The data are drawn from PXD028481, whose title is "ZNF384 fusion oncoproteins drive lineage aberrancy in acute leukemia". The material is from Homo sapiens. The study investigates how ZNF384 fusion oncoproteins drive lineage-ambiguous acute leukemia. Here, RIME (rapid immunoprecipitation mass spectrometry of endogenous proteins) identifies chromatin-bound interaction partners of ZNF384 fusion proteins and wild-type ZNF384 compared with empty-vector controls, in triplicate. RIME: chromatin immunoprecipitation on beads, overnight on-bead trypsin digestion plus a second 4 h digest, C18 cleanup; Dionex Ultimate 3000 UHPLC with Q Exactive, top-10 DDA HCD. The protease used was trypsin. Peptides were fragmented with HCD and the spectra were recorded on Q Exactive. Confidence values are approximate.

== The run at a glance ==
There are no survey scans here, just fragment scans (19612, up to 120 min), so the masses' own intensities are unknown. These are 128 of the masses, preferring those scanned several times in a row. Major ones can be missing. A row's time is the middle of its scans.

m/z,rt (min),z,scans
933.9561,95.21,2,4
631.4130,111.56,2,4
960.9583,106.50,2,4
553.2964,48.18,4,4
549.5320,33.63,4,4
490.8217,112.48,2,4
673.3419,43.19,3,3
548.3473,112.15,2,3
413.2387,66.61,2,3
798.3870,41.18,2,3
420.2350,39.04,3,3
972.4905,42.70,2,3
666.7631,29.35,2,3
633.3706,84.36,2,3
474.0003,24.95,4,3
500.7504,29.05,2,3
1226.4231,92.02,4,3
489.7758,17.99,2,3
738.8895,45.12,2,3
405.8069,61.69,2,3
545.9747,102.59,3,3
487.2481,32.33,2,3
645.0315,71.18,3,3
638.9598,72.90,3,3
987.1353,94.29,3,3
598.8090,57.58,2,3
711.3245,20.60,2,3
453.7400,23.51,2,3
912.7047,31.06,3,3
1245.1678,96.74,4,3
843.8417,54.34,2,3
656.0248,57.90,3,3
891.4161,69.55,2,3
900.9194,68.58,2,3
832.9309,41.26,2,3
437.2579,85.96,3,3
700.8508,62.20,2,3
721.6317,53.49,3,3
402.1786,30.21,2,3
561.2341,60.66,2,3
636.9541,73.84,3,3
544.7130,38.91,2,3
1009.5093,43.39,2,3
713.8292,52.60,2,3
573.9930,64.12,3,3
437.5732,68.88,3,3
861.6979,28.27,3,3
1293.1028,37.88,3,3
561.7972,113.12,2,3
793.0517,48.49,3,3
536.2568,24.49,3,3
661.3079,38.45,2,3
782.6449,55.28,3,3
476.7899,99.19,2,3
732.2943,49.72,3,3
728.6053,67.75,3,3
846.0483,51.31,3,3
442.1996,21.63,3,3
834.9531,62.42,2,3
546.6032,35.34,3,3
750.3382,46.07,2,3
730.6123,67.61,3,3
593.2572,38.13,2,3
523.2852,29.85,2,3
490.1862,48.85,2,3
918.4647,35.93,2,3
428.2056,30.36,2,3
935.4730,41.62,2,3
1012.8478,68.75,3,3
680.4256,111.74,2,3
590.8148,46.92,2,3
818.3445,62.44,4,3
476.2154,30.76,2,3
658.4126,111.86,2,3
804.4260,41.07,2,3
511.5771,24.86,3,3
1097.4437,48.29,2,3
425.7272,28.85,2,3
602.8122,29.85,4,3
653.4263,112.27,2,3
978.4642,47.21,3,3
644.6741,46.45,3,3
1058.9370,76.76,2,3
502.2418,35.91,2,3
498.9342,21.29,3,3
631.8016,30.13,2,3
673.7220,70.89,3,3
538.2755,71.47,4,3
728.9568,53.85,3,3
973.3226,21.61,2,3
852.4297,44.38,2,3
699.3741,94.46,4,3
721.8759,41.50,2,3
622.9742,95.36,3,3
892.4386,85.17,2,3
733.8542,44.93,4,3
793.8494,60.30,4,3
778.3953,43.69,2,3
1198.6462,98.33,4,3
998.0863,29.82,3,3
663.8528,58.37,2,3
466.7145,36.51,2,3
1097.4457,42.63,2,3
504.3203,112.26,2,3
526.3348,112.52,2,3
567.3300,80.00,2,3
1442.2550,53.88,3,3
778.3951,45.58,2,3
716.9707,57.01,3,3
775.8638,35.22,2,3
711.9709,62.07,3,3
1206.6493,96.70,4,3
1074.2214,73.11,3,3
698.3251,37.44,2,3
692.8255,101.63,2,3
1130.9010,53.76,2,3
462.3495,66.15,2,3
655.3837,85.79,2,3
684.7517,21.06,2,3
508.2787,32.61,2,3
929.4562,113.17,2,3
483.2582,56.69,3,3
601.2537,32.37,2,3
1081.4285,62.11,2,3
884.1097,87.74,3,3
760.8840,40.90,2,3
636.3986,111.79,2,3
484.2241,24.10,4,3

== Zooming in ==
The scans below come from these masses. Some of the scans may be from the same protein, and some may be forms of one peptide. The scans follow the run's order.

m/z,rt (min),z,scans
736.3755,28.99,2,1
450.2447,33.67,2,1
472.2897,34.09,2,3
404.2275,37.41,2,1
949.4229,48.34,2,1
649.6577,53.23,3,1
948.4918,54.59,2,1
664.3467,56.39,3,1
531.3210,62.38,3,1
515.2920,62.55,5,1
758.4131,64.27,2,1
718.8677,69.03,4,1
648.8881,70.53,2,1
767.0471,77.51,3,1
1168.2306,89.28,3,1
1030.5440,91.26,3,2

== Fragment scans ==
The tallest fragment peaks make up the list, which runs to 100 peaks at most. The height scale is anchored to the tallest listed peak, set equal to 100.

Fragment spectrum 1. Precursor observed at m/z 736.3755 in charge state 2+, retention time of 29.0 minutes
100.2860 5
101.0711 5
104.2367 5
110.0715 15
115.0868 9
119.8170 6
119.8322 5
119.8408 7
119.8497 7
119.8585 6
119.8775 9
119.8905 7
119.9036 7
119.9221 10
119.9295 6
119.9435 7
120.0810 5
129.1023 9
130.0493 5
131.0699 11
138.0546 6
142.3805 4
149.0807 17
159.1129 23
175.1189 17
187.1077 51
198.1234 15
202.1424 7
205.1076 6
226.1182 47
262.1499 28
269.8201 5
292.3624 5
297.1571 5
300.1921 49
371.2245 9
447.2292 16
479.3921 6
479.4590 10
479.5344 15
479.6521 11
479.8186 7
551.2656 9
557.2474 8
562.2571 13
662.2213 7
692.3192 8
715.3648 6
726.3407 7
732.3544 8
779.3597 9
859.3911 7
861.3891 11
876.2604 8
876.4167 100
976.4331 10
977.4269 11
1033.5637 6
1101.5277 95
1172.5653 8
Best candidate: SVLAPQPSTSNSQR, probability 99%
Labelled peaks:
  101.07 imm Q
  159.11 a2
  175.12 y1
  187.11 b2
  198.12 int. PQ-CO
  226.12 int. PQ
  297.16 int. APQ
  300.19 b3
  371.22 b4
  551.27 y10^2
  779.36 y7
  859.39 y8-NH3
  876.42 y8
  1101.53 y10
  1172.57 y11

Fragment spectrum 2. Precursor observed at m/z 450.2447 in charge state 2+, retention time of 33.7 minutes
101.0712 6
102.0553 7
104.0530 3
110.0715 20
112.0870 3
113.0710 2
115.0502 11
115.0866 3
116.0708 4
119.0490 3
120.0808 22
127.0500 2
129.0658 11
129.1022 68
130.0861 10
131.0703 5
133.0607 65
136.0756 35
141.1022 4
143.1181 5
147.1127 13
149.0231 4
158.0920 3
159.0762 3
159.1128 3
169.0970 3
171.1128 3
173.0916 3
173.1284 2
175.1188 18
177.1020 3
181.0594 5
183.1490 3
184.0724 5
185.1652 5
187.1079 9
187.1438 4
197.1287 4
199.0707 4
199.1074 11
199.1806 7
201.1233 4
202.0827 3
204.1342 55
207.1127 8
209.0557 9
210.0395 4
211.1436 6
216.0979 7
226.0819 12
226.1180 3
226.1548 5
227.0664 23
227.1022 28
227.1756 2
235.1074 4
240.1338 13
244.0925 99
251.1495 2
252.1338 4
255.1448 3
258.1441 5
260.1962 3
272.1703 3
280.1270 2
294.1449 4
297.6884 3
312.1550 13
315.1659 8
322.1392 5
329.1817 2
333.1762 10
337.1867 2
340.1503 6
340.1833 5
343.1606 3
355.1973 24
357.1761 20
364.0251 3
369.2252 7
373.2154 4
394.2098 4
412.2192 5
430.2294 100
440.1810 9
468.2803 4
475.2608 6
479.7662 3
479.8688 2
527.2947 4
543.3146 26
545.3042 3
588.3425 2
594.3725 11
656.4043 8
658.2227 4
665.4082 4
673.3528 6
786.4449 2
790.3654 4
Best candidate: QDLLTAAPA, probability 95%
Labelled peaks:
  101.07 a1
  169.10 y2-H2O
  187.11 y2
  216.10 a2
  226.08 b2-H2O
  227.07 b2-NH3
  240.13 y3-H2O
  244.09 b2
  258.14 y3
  329.18 y4
  340.15 b3-NH3
  357.18 b3
  412.22 y5-H2O
  430.23 y5
  543.31 y6
  656.40 y7

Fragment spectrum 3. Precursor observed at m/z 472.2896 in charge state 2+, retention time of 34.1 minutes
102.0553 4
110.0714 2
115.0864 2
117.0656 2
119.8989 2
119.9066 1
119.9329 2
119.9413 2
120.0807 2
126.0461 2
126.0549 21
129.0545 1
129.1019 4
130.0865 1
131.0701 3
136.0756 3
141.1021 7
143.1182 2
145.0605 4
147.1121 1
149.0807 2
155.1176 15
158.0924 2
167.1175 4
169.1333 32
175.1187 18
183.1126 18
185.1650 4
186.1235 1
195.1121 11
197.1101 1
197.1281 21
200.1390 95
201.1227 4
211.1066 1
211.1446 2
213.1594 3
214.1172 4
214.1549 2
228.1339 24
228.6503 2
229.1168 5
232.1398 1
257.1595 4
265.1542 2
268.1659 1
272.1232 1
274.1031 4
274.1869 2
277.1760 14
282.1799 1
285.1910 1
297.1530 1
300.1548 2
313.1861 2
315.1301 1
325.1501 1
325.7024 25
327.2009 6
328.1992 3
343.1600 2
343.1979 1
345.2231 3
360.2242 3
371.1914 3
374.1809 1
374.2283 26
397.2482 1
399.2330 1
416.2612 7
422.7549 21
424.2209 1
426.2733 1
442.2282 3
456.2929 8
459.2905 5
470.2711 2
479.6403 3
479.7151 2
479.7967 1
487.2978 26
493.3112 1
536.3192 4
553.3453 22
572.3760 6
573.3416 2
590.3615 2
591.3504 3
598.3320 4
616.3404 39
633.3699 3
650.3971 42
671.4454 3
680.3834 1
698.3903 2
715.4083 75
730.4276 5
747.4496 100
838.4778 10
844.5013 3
Best candidate: VPPPPPIAR, probability 99%
Labelled peaks:
  158.09 y1-NH3
  167.12 int. PP-CO
  169.13 a2
  175.12 y1
  195.11 int. PP
  197.13 b2
  211.14 int. PI
  228.65 y4^2
  277.18 y5^2
  282.18 int. PIA
  325.70 y6^2
  374.23 y7^2
  422.75 y8^2
  456.29 y4
  470.27 b5-H2O
  536.32 y5-NH3
  553.35 y5
  573.34 int. PPPPIA
  633.37 y6-NH3
  650.40 y6
  730.43 y7-NH3
  747.45 y7
  844.50 y8

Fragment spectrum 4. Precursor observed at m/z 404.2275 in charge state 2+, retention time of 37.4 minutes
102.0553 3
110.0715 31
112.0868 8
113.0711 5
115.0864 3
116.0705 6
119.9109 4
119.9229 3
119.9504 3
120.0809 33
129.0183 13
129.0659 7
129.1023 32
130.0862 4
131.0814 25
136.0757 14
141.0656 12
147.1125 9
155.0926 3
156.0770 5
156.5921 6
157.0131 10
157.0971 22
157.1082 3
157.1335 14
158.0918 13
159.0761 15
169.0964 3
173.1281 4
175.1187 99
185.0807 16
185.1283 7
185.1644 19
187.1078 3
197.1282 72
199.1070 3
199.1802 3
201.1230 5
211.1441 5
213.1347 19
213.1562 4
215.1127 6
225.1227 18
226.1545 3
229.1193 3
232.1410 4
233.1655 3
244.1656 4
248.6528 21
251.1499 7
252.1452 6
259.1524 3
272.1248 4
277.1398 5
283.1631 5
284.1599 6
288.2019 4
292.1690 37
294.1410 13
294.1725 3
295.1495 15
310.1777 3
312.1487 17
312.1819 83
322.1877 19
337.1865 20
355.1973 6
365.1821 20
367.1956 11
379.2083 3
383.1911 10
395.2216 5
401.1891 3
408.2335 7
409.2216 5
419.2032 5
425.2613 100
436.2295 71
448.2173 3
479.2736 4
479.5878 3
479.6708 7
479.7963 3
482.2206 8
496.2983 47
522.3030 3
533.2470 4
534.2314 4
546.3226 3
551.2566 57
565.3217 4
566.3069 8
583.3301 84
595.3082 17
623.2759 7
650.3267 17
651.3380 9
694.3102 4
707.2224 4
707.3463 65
Best candidate: (-17.03)-QLSALHR, probability 99%
Labelled peaks:
  110.07 imm H
  112.09 imm R-NH3
  131.08 int. SA-CO
  141.07 int. SA-H2O
  157.11 y1-H2O
  157.13 int. AL-CO
  158.09 y1-NH3
  159.08 int. SA
  173.13 int. LS-CO
  175.12 y1
  185.13 int. AL
  197.13 a2
  201.12 int. LS
  225.12 b2
  248.65 y4^2
  251.15 int. LH
  283.16 y5-H2O^2
  284.16 a3
  292.17 y5^2
  294.14 b3-H2O
  295.15 y2-NH3
  322.19 int. ALH
  355.20 a4
  365.18 b4-H2O
  383.19 b4
  395.22 parent-H2O^2
  408.23 y3-NH3
  409.22 int. SALH
  425.26 y3
  479.27 y4-NH3
  496.30 y4
  565.32 y5-H2O
  566.31 y5-NH3
  583.33 y5

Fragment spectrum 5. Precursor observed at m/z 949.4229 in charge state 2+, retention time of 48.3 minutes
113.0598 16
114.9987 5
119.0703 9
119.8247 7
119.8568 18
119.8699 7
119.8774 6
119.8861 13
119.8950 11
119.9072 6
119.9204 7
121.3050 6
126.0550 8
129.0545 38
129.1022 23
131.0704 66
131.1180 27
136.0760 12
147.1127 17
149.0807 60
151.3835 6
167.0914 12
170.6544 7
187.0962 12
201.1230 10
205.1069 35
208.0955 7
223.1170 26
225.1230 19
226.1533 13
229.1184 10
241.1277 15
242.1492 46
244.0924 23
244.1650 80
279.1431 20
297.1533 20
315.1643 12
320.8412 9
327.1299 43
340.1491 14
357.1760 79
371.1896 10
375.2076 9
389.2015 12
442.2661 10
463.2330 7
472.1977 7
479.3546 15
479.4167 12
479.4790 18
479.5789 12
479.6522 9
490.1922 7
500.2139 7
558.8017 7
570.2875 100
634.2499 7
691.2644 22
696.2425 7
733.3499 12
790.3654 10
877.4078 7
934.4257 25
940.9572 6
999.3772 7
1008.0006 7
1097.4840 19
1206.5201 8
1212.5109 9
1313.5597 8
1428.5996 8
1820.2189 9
Best candidate: LQDLDTDYGSGYPNDPK, probability 99%
Labelled peaks:
  129.10 y1-H2O
  136.08 imm Y
  147.11 y1
  225.12 b2-NH3
  226.15 y2-H2O
  242.15 b2
  244.17 y2
  327.13 int. PND
  340.15 b3-NH3
  357.18 b3
  490.19 int. YPND
  570.29 y5
  733.35 y6
  790.37 y7
  877.41 y8
  934.43 y9
  1097.48 y10
  1212.51 y11
  1313.56 y12
  1428.60 y13

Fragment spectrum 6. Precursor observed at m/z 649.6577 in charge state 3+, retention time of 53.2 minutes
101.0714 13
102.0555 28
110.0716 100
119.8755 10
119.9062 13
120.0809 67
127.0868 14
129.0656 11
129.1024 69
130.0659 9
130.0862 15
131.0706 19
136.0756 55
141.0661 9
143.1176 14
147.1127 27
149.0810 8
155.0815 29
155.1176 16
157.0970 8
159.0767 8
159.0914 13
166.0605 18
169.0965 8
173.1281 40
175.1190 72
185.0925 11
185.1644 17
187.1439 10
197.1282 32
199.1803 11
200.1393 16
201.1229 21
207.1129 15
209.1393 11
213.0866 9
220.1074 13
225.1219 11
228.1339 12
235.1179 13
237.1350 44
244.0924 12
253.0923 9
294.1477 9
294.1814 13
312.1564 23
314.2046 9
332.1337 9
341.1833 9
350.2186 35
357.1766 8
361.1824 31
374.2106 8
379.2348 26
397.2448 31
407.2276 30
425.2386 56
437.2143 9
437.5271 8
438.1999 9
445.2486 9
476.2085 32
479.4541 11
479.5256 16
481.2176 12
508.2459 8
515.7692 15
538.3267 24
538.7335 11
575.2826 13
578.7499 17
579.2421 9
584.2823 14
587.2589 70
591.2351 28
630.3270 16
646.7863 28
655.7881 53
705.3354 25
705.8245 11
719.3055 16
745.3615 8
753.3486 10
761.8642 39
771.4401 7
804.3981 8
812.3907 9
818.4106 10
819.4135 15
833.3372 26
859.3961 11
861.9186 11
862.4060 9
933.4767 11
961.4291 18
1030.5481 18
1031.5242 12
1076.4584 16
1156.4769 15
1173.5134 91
Best candidate: (-17.03)-QLSILVHPDKNQDDADR, probability 99%
Labelled peaks:
  101.07 imm Q
  110.07 imm H
  173.13 int. LS-CO
  175.12 y1
  185.09 int. PD-CO
  197.13 a2
  201.12 int. LS
  207.11 b2-H2O
  209.14 int. VH-CO
  213.09 int. PD
  225.12 b2
  235.12 int. HP
  237.14 int. VH
  244.09 int. QD
  294.15 b3-H2O
  312.16 b3
  314.20 int. LSI
  341.18 int. PDK
  350.22 int. LVH
  361.18 y3
  397.24 a4
  407.23 b4-H2O
  425.24 b4
  476.21 y4
  481.22 y8^2
  538.33 b5
  538.73 y9^2
  578.75 y10-NH3^2
  587.26 y10^2
  591.24 y5
  646.79 y11-H2O^2
  655.79 y11^2
  753.35 y13-NH3^2
  761.86 y13^2
  818.41 y14^2
  833.34 y7
  861.92 y15^2
  961.43 y8
  1076.46 y9
  1156.48 y10-NH3
  1173.51 y10

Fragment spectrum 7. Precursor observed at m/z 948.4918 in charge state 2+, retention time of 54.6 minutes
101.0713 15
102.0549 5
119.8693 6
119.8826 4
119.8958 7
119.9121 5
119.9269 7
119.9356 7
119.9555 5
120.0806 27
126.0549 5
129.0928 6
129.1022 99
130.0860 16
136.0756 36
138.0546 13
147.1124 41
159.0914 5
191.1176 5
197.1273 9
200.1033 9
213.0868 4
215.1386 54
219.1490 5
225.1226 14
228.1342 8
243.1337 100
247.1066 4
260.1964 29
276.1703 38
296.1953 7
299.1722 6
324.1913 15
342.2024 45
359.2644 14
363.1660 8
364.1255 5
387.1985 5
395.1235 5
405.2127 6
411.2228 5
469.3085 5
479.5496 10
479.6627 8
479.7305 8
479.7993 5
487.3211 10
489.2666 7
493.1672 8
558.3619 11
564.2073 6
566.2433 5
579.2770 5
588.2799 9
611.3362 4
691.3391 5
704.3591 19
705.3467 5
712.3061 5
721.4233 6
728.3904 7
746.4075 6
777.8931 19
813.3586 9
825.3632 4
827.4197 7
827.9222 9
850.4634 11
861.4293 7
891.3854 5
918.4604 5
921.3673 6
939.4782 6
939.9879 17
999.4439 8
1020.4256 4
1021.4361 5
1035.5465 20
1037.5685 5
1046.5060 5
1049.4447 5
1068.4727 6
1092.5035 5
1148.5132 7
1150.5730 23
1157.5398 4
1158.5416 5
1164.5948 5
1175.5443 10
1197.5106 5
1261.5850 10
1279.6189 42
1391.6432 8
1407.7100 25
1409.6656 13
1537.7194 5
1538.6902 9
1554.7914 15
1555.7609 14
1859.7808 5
Best candidate: ELVFKEDGQEYAQVIK, probability 99%
Labelled peaks:
  101.07 imm Q
  102.05 a1
  120.08 imm F
  129.10 y1-H2O
  130.09 y1-NH3
  136.08 imm Y
  147.11 y1
  200.10 int. AQ
  215.14 a2
  225.12 b2-H2O
  228.13 int. QV
  243.13 b2
  260.20 y2
  276.17 int. FK
  299.17 int. AQV
  324.19 b3-H2O
  342.20 b3
  359.26 y3
  363.17 int. YAQ
  405.21 int. FKE
  487.32 y4
  489.27 b4
  558.36 y5
  579.28 b10-H2O^2
  588.28 b10^2
  704.36 y12^2
  721.42 y6
  728.39 b6-H2O
  746.41 b6
  777.89 y13^2
  827.42 y14^2
  827.92 y14^2 13C
  850.46 y7
  861.43 b7
  918.46 b8
  939.48 parent-H2O^2
  939.99 parent-NH3^2
  1035.55 y9
  1046.51 b9
  1150.57 y10
  1157.54 b10-H2O
  1158.54 b10-NH3
  1175.54 b10
  1261.59 y11-H2O
  1279.62 y11
  1391.64 b12-H2O
  1407.71 y12
  1409.67 b12
  1537.72 b13
  1554.79 y13

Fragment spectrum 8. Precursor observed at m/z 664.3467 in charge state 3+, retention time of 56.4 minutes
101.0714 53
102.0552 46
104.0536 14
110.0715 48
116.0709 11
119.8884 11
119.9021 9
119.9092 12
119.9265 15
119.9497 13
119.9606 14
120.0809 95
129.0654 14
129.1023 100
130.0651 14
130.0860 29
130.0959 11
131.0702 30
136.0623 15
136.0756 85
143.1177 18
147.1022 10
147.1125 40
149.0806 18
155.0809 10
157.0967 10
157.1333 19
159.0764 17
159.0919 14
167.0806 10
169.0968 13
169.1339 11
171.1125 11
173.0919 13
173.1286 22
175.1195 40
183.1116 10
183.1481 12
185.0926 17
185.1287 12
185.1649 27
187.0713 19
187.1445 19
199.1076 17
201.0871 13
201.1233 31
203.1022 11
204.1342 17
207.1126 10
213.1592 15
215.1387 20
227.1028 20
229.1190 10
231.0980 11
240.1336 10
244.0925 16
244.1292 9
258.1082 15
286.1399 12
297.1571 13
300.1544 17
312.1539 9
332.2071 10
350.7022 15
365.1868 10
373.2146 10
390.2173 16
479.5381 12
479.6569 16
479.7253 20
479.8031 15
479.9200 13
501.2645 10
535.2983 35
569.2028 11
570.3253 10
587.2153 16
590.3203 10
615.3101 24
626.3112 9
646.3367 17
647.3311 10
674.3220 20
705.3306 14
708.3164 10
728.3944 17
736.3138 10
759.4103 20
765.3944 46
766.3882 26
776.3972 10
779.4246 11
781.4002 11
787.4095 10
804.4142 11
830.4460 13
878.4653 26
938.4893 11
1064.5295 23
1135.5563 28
Best candidate: TGKVDNIQAGELTEGIW(+3.99)R, probability 90%
Labelled peaks:
  101.07 imm Q
  102.06 imm E
  159.08 b2
  159.09 imm W
  175.12 y1
  365.19 y2
  501.26 b5
  535.30 y4
  615.31 b6
  646.34 y5-H2O
  728.39 b7
  765.39 y6
  878.47 y7
  1064.53 y9
  1135.56 y10

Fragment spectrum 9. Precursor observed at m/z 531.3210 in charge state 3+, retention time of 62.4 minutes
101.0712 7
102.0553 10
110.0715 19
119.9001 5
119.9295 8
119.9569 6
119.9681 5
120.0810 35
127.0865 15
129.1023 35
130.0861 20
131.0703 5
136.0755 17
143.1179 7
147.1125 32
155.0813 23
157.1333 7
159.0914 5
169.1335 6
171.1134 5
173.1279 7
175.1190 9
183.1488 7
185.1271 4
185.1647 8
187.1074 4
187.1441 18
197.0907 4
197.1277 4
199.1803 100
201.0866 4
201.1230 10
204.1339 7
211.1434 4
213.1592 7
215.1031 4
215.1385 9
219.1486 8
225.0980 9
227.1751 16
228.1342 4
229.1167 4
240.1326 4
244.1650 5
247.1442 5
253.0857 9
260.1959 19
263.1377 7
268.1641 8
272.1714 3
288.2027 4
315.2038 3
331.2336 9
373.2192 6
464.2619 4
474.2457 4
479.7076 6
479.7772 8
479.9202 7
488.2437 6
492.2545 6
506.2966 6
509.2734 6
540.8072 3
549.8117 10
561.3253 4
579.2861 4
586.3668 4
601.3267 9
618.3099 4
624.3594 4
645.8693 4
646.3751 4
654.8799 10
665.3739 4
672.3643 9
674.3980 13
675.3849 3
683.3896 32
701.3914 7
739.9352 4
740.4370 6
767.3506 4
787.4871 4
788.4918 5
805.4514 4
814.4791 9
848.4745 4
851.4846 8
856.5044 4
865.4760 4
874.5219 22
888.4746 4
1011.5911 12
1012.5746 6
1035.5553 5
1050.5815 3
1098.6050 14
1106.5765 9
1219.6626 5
Best candidate: LIGPLSHSILTEAIK, probability 99%
Labelled peaks:
  102.06 imm E
  110.07 imm H
  129.10 y1-H2O
  130.09 y1-NH3
  147.11 y1
  199.18 a2
  227.18 b2
  260.20 y2
  268.16 int. IGP
  331.23 y3
  506.30 y9^2
  540.81 y10-H2O^2
  549.81 y10^2
  561.33 y5
  645.87 y12-H2O^2
  646.38 y12-NH3^2
  654.88 y12^2
  674.40 y6
  683.39 y13^2
  739.94 y14^2
  740.44 y14^2 13C
  787.49 y7
  805.45 b8
  856.50 y8-H2O
  874.52 y8
  1011.59 y9
  1098.61 y10

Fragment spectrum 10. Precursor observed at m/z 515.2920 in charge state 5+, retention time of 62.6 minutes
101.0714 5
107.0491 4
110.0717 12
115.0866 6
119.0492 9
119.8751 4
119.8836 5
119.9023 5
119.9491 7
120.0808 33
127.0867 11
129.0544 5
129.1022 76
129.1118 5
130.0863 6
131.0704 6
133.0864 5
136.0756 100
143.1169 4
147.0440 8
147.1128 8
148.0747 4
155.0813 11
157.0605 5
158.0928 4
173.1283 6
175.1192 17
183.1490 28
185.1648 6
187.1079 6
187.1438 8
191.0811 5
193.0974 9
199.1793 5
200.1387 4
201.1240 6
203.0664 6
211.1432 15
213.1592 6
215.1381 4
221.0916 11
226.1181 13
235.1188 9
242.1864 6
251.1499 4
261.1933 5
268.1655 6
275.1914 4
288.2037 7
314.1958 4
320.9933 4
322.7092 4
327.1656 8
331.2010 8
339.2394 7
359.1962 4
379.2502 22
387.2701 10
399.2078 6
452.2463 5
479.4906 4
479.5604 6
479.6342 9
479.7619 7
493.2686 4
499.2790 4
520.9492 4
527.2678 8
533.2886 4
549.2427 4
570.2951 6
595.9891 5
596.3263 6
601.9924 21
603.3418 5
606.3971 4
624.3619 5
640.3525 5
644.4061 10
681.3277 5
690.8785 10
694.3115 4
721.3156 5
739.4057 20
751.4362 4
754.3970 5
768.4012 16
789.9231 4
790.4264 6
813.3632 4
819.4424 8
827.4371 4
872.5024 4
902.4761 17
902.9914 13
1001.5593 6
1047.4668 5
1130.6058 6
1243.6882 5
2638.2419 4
Best candidate: YGPLKPLPQTPHLEEDLKEVLR, probability 99%
Labelled peaks:
  101.07 imm Q
  110.07 imm H
  129.11 imm R
  136.08 imm Y
  158.09 y1-NH3
  175.12 y1
  193.10 a2
  221.09 b2
  268.17 int. GPL
  288.20 y2
  314.20 y5-NH3^2
  322.71 y5^2
  327.17 int. PQT
  339.24 int. PLK
  379.25 y6^2
  387.27 y3
  493.27 y12^3
  499.28 y4-NH3
  601.99 y15^3
  644.41 y5
  690.88 y11^2
  721.32 int. PHLEED
  739.41 y12^2
  789.92 y13^2
  790.43 y13^2 13C
  902.48 y15^2
  1001.56 y8
  1130.61 y9
  1243.69 y10

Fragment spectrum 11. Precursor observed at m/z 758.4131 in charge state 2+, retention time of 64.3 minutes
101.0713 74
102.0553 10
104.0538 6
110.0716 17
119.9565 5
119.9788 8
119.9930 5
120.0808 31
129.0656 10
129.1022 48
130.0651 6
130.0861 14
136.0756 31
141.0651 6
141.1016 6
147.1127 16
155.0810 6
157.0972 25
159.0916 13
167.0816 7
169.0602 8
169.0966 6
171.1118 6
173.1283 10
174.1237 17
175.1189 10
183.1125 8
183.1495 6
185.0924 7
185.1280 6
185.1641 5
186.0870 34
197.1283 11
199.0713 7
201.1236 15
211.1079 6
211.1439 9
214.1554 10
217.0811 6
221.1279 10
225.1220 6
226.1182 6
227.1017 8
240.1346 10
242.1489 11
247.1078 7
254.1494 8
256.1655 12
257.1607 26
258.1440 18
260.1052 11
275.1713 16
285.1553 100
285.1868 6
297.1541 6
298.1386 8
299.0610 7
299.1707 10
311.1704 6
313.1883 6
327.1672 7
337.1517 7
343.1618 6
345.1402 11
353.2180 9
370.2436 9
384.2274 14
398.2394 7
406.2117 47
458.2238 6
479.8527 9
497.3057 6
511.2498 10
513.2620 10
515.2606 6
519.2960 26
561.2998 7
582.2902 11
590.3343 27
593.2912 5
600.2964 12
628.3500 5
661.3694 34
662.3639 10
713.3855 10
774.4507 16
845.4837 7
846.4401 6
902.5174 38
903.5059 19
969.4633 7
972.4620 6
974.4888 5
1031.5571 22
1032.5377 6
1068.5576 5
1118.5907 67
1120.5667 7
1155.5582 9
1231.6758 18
Best candidate: VGQLSEGAIAAIMQK, probability 99%
Labelled peaks:
  101.07 imm Q
  102.06 imm E
  104.05 imm M
  129.07 int. GA
  129.10 a2
  130.09 y1-NH3
  147.11 y1
  157.10 b2
  173.13 int. LS-CO
  183.11 int. LS-H2O
  185.13 int. AI
  186.09 int. GQ
  199.07 int. SE-H2O
  201.12 int. LS
  214.16 int. QL-CO
  217.08 int. SE
  242.15 int. QL
  256.17 int. AIA
  257.16 a3
  258.14 y2-NH3
  260.11 int. MQ
  275.17 y2
  285.16 b3
  299.17 int. GQL
  313.19 int. GAIA
  345.14 int. SEGA
  370.24 a4
  398.24 b4
  406.21 y3
  458.22 int. QLSE
  519.30 y4
  590.33 y5
  661.37 y6
  774.45 y7
  845.48 y8
  902.52 y9
  1031.56 y10
  1118.59 y11
  1231.68 y12

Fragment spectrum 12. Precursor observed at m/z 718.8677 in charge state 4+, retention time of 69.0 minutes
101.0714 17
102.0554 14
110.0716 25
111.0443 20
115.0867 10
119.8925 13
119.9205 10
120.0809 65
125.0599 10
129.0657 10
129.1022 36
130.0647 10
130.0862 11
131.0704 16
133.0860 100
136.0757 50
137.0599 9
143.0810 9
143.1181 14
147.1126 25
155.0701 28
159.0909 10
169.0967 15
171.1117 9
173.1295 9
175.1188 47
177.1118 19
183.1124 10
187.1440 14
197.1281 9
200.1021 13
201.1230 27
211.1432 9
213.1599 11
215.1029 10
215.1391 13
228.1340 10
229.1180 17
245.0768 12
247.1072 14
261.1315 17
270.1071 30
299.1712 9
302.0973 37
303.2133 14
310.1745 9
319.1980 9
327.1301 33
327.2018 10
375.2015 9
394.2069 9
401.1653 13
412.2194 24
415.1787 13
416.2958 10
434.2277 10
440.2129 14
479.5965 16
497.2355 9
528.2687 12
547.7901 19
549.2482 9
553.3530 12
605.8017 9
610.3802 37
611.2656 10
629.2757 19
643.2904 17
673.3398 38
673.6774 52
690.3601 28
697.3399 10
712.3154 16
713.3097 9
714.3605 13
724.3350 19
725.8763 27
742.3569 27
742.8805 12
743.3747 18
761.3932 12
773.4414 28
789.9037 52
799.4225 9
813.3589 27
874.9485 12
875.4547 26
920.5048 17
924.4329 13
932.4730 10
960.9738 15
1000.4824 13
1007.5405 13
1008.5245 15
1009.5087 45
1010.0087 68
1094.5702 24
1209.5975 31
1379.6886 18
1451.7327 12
Best candidate: EVVDEGLIPGDGLGAAGLDSSFYGHLKR, probability 99%
Labelled peaks:
  101.07 int. GA-CO
  102.06 a1
  110.07 imm H
  115.09 int. AA-CO
  120.08 imm F
  129.07 int. GA
  136.08 imm Y
  143.08 int. AA
  143.12 int. GL-CO
  171.11 int. GL
  175.12 y1
  200.10 int. GAA
  201.12 a2
  211.14 int. IP
  215.10 int. VD
  228.13 int. GLG
  229.12 b2
  245.08 int. DE
  270.11 int. PGD
  299.17 int. GLGA
  302.10 int. DEG
  303.21 y2
  310.17 b3-H2O
  327.13 int. PGDG
  401.17 int. VDEG
  415.18 int. DEGL
  416.30 y3
  440.21 int. PGDGL
  497.24 int. PGDGLG
  547.79 y9^2
  553.35 y4
  610.38 y5
  611.27 b6-H2O
  629.28 b6
  673.34 y20^3
  673.68 y20^3 13C
  690.36 y12^2
  714.36 parent-H2O^4
  725.88 y13^2
  742.36 b7
  761.39 y14^2
  773.44 y6
  789.90 y15^2
  874.95 y17^2
  920.50 y7
  932.47 y18^2
  960.97 y19^2
  1007.54 y8
  1009.51 b10
  1094.57 y9
  1209.60 y10
  1379.69 y12

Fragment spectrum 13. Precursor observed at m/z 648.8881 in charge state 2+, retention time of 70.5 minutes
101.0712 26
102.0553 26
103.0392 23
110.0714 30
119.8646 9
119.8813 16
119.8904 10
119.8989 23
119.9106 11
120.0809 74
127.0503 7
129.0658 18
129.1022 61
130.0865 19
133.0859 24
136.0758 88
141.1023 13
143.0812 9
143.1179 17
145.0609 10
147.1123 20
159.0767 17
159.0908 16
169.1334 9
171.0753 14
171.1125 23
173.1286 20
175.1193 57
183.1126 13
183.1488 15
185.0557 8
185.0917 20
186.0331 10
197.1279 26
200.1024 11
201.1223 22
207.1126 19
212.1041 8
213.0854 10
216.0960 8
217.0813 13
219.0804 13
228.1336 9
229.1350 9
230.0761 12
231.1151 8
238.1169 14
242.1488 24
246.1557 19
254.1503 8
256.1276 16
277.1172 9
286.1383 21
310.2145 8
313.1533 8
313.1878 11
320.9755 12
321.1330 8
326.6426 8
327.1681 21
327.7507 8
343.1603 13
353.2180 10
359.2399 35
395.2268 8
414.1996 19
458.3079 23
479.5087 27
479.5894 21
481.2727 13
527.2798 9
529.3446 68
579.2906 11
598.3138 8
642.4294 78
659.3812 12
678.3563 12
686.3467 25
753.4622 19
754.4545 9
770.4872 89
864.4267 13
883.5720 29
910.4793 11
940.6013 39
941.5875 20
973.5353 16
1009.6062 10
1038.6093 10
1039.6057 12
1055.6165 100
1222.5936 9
Best candidate: AGLN(+0.98)GLQLAVLAR, probability 98%
Labelled peaks:
  101.07 a2
  129.07 b2
  175.12 y1
  242.15 b3
  246.16 y2
  286.14 int. GLN(+0.98)
  313.19 int. QLA
  343.16 int. GLN(+0.98)G
  359.24 y3
  414.20 b5
  458.31 y4
  527.28 b6
  529.34 y5
  642.43 y6
  753.46 y7-NH3
  770.49 y7
  883.57 y8
  940.60 y9
  1055.62 y10

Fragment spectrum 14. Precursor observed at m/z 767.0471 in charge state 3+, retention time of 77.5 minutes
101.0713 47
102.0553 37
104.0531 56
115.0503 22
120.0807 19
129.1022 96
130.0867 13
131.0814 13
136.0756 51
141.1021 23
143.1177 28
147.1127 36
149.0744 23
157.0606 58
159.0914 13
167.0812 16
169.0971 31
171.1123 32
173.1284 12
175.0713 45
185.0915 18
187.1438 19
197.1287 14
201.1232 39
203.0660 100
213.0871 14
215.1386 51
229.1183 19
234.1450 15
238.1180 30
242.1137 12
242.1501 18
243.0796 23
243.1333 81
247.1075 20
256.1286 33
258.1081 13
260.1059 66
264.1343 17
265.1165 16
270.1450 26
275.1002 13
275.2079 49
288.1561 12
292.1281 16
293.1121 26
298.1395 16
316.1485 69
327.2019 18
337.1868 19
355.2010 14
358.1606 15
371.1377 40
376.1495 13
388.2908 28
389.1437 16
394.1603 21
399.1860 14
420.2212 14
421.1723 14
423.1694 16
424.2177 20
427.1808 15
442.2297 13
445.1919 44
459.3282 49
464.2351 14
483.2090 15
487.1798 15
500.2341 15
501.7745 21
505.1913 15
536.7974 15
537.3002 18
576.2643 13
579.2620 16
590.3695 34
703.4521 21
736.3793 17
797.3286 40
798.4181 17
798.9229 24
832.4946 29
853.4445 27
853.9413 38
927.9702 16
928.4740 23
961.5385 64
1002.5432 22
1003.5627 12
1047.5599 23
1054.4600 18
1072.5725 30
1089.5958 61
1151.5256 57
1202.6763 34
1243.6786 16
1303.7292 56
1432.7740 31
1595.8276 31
Best candidate: SDLEMQYETLQEELMALKK, probability 99%
Labelled peaks:
  101.07 imm Q
  102.06 imm E
  104.05 imm M
  129.10 y1-H2O
  130.09 y1-NH3
  136.08 imm Y
  147.11 y1
  175.07 a2
  203.07 b2
  275.21 y2
  288.16 a3
  298.14 b3-H2O
  316.15 b3
  358.16 int. DLE
  376.15 int. YET-H2O
  388.29 y3
  394.16 int. YET
  421.17 int. QYE
  423.17 int. MQY
  427.18 b4-H2O
  445.19 b4
  459.33 y4
  500.23 int. LQEE
  590.37 y5
  703.45 y6
  798.42 y13^2
  798.92 y13^2 13C
  832.49 y7
  853.44 y14-H2O^2
  853.94 y14-NH3^2
  927.97 y15^2
  928.47 y15^2 13C
  961.54 y8
  1072.57 y9-NH3
  1089.60 y9
  1202.68 y10
  1303.73 y11
  1432.77 y12
  1595.83 y13

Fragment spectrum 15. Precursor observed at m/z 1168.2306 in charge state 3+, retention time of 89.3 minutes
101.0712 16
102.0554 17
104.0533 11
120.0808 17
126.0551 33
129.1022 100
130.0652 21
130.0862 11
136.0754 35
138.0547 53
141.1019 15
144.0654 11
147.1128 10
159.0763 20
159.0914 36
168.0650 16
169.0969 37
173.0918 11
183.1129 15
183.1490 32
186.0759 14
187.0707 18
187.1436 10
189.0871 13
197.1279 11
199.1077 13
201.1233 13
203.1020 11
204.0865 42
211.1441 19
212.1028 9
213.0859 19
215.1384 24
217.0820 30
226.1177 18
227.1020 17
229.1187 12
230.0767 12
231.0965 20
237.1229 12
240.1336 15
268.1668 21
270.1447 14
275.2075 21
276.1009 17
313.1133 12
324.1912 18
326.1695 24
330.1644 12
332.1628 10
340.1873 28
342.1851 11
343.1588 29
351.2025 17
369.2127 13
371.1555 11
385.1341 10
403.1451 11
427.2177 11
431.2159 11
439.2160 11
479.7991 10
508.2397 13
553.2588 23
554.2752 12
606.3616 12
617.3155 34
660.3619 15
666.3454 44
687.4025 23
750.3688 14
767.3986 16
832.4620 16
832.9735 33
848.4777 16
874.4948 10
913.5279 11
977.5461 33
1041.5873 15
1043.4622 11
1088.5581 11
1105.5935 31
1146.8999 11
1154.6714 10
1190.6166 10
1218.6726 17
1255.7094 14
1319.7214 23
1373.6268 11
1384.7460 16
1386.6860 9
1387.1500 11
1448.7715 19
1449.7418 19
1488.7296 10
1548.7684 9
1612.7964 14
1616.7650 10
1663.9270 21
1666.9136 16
Best candidate: QVLDNLTM(+15.99)EKSDLEMQYETLQEELM(+15.99)ALKK, probability 80%; else QVLDNLTMEKSDLEM(+15.99)QYETLQEELM(+15.99)ALKK, probability 10%
The doubt is over which residue is modified.
Labelled peaks, assuming the first:
  101.07 a1
  102.06 imm E
  104.05 imm M
  129.10 y1-H2O
  130.09 y1-NH3
  136.08 imm Y
  147.11 y1
  275.21 y2
  324.19 b3-NH3
  332.16 int. LM(+15.99)A
  343.16 int. LDN
  439.22 b4-NH3
  553.26 b5-NH3
  606.36 y5
  660.36 y11^2
  666.35 b6-NH3
  767.40 b7-NH3
  848.48 y7
  913.53 y8-CH4SO
  977.55 y8
  1041.59 y9-CH4SO
  1043.46 b9-NH3
  1088.56 y9-NH3
  1105.59 y9
  1146.90 parent-CH4SO^3
  1154.67 y10-CH4SO
  1218.67 y10
  1319.72 y11
  1373.63 b12-NH3
  1448.77 y12

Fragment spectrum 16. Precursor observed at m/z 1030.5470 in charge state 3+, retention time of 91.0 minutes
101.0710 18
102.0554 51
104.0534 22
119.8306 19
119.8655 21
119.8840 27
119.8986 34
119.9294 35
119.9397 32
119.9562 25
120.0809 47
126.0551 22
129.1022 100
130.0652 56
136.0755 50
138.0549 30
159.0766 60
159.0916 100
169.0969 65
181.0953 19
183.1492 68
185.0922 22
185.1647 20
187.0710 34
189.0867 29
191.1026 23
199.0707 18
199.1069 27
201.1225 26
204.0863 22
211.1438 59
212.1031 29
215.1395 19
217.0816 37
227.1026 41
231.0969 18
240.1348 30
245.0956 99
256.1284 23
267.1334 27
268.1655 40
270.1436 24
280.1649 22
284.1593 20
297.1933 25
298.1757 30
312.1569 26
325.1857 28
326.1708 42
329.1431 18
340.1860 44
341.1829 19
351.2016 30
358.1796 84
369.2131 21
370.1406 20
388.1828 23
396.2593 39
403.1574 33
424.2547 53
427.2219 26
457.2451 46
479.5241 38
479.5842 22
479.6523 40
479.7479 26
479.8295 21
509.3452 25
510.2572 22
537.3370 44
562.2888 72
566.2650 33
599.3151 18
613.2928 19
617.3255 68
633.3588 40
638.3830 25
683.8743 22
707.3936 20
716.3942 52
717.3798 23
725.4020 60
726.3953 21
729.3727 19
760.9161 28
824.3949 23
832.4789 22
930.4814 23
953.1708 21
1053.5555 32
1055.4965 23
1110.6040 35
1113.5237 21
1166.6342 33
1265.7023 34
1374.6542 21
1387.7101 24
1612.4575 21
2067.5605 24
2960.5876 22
Best candidate: no peptide assigned

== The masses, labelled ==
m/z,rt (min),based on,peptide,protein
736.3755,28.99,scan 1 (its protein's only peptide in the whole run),SVLAPQPSTSNSQR,PSRC1 (rests on one peptide)
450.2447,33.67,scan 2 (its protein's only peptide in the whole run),QDLLTAAPA,ARL3 (rests on one peptide)
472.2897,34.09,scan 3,VPPPPPIAR,HNRNPC
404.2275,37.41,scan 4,(-17.03)-QLSALHR,RPL15
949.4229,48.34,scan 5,LQDLDTDYGSGYPNDPK,RNASEH2A
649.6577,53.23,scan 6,(-17.03)-QLSILVHPDKNQDDADR,DNAJC8
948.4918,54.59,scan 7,ELVFKEDGQEYAQVIK,EIF1AY (or a close relative)
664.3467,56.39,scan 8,TGKVDNIQAGELTEGIW(+3.99)R,SSRP1
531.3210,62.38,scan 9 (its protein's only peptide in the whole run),LIGPLSHSILTEAIK,POP1 (rests on one peptide)
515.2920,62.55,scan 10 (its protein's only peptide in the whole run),YGPLKPLPQTPHLEEDLKEVLR,MYBL2 (rests on one peptide)
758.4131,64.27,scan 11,VGQLSEGAIAAIMQK,RPA1
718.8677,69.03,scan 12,EVVDEGLIPGDGLGAAGLDSSFYGHLKR,GTF3C1
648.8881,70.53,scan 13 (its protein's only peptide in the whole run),AGLN(+0.98)GLQLAVLAR,WRNIP1 (rests on one peptide)
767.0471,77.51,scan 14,SDLEMQYETLQEELMALKK,KRT9 (or a close relative)
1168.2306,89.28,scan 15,QVLDNLTM(+15.99)EKSDLEMQYETLQEELM(+15.99)ALKK (site uncertain),KRT9 (or a close relative)
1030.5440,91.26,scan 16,unknown,-

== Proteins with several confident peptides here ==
- Scans 14 and 15: 2 peptides of Keratin, type I cytoskeletal 9 (KRT9, P35527). These scans cover residues 262-290 of its 623 residues.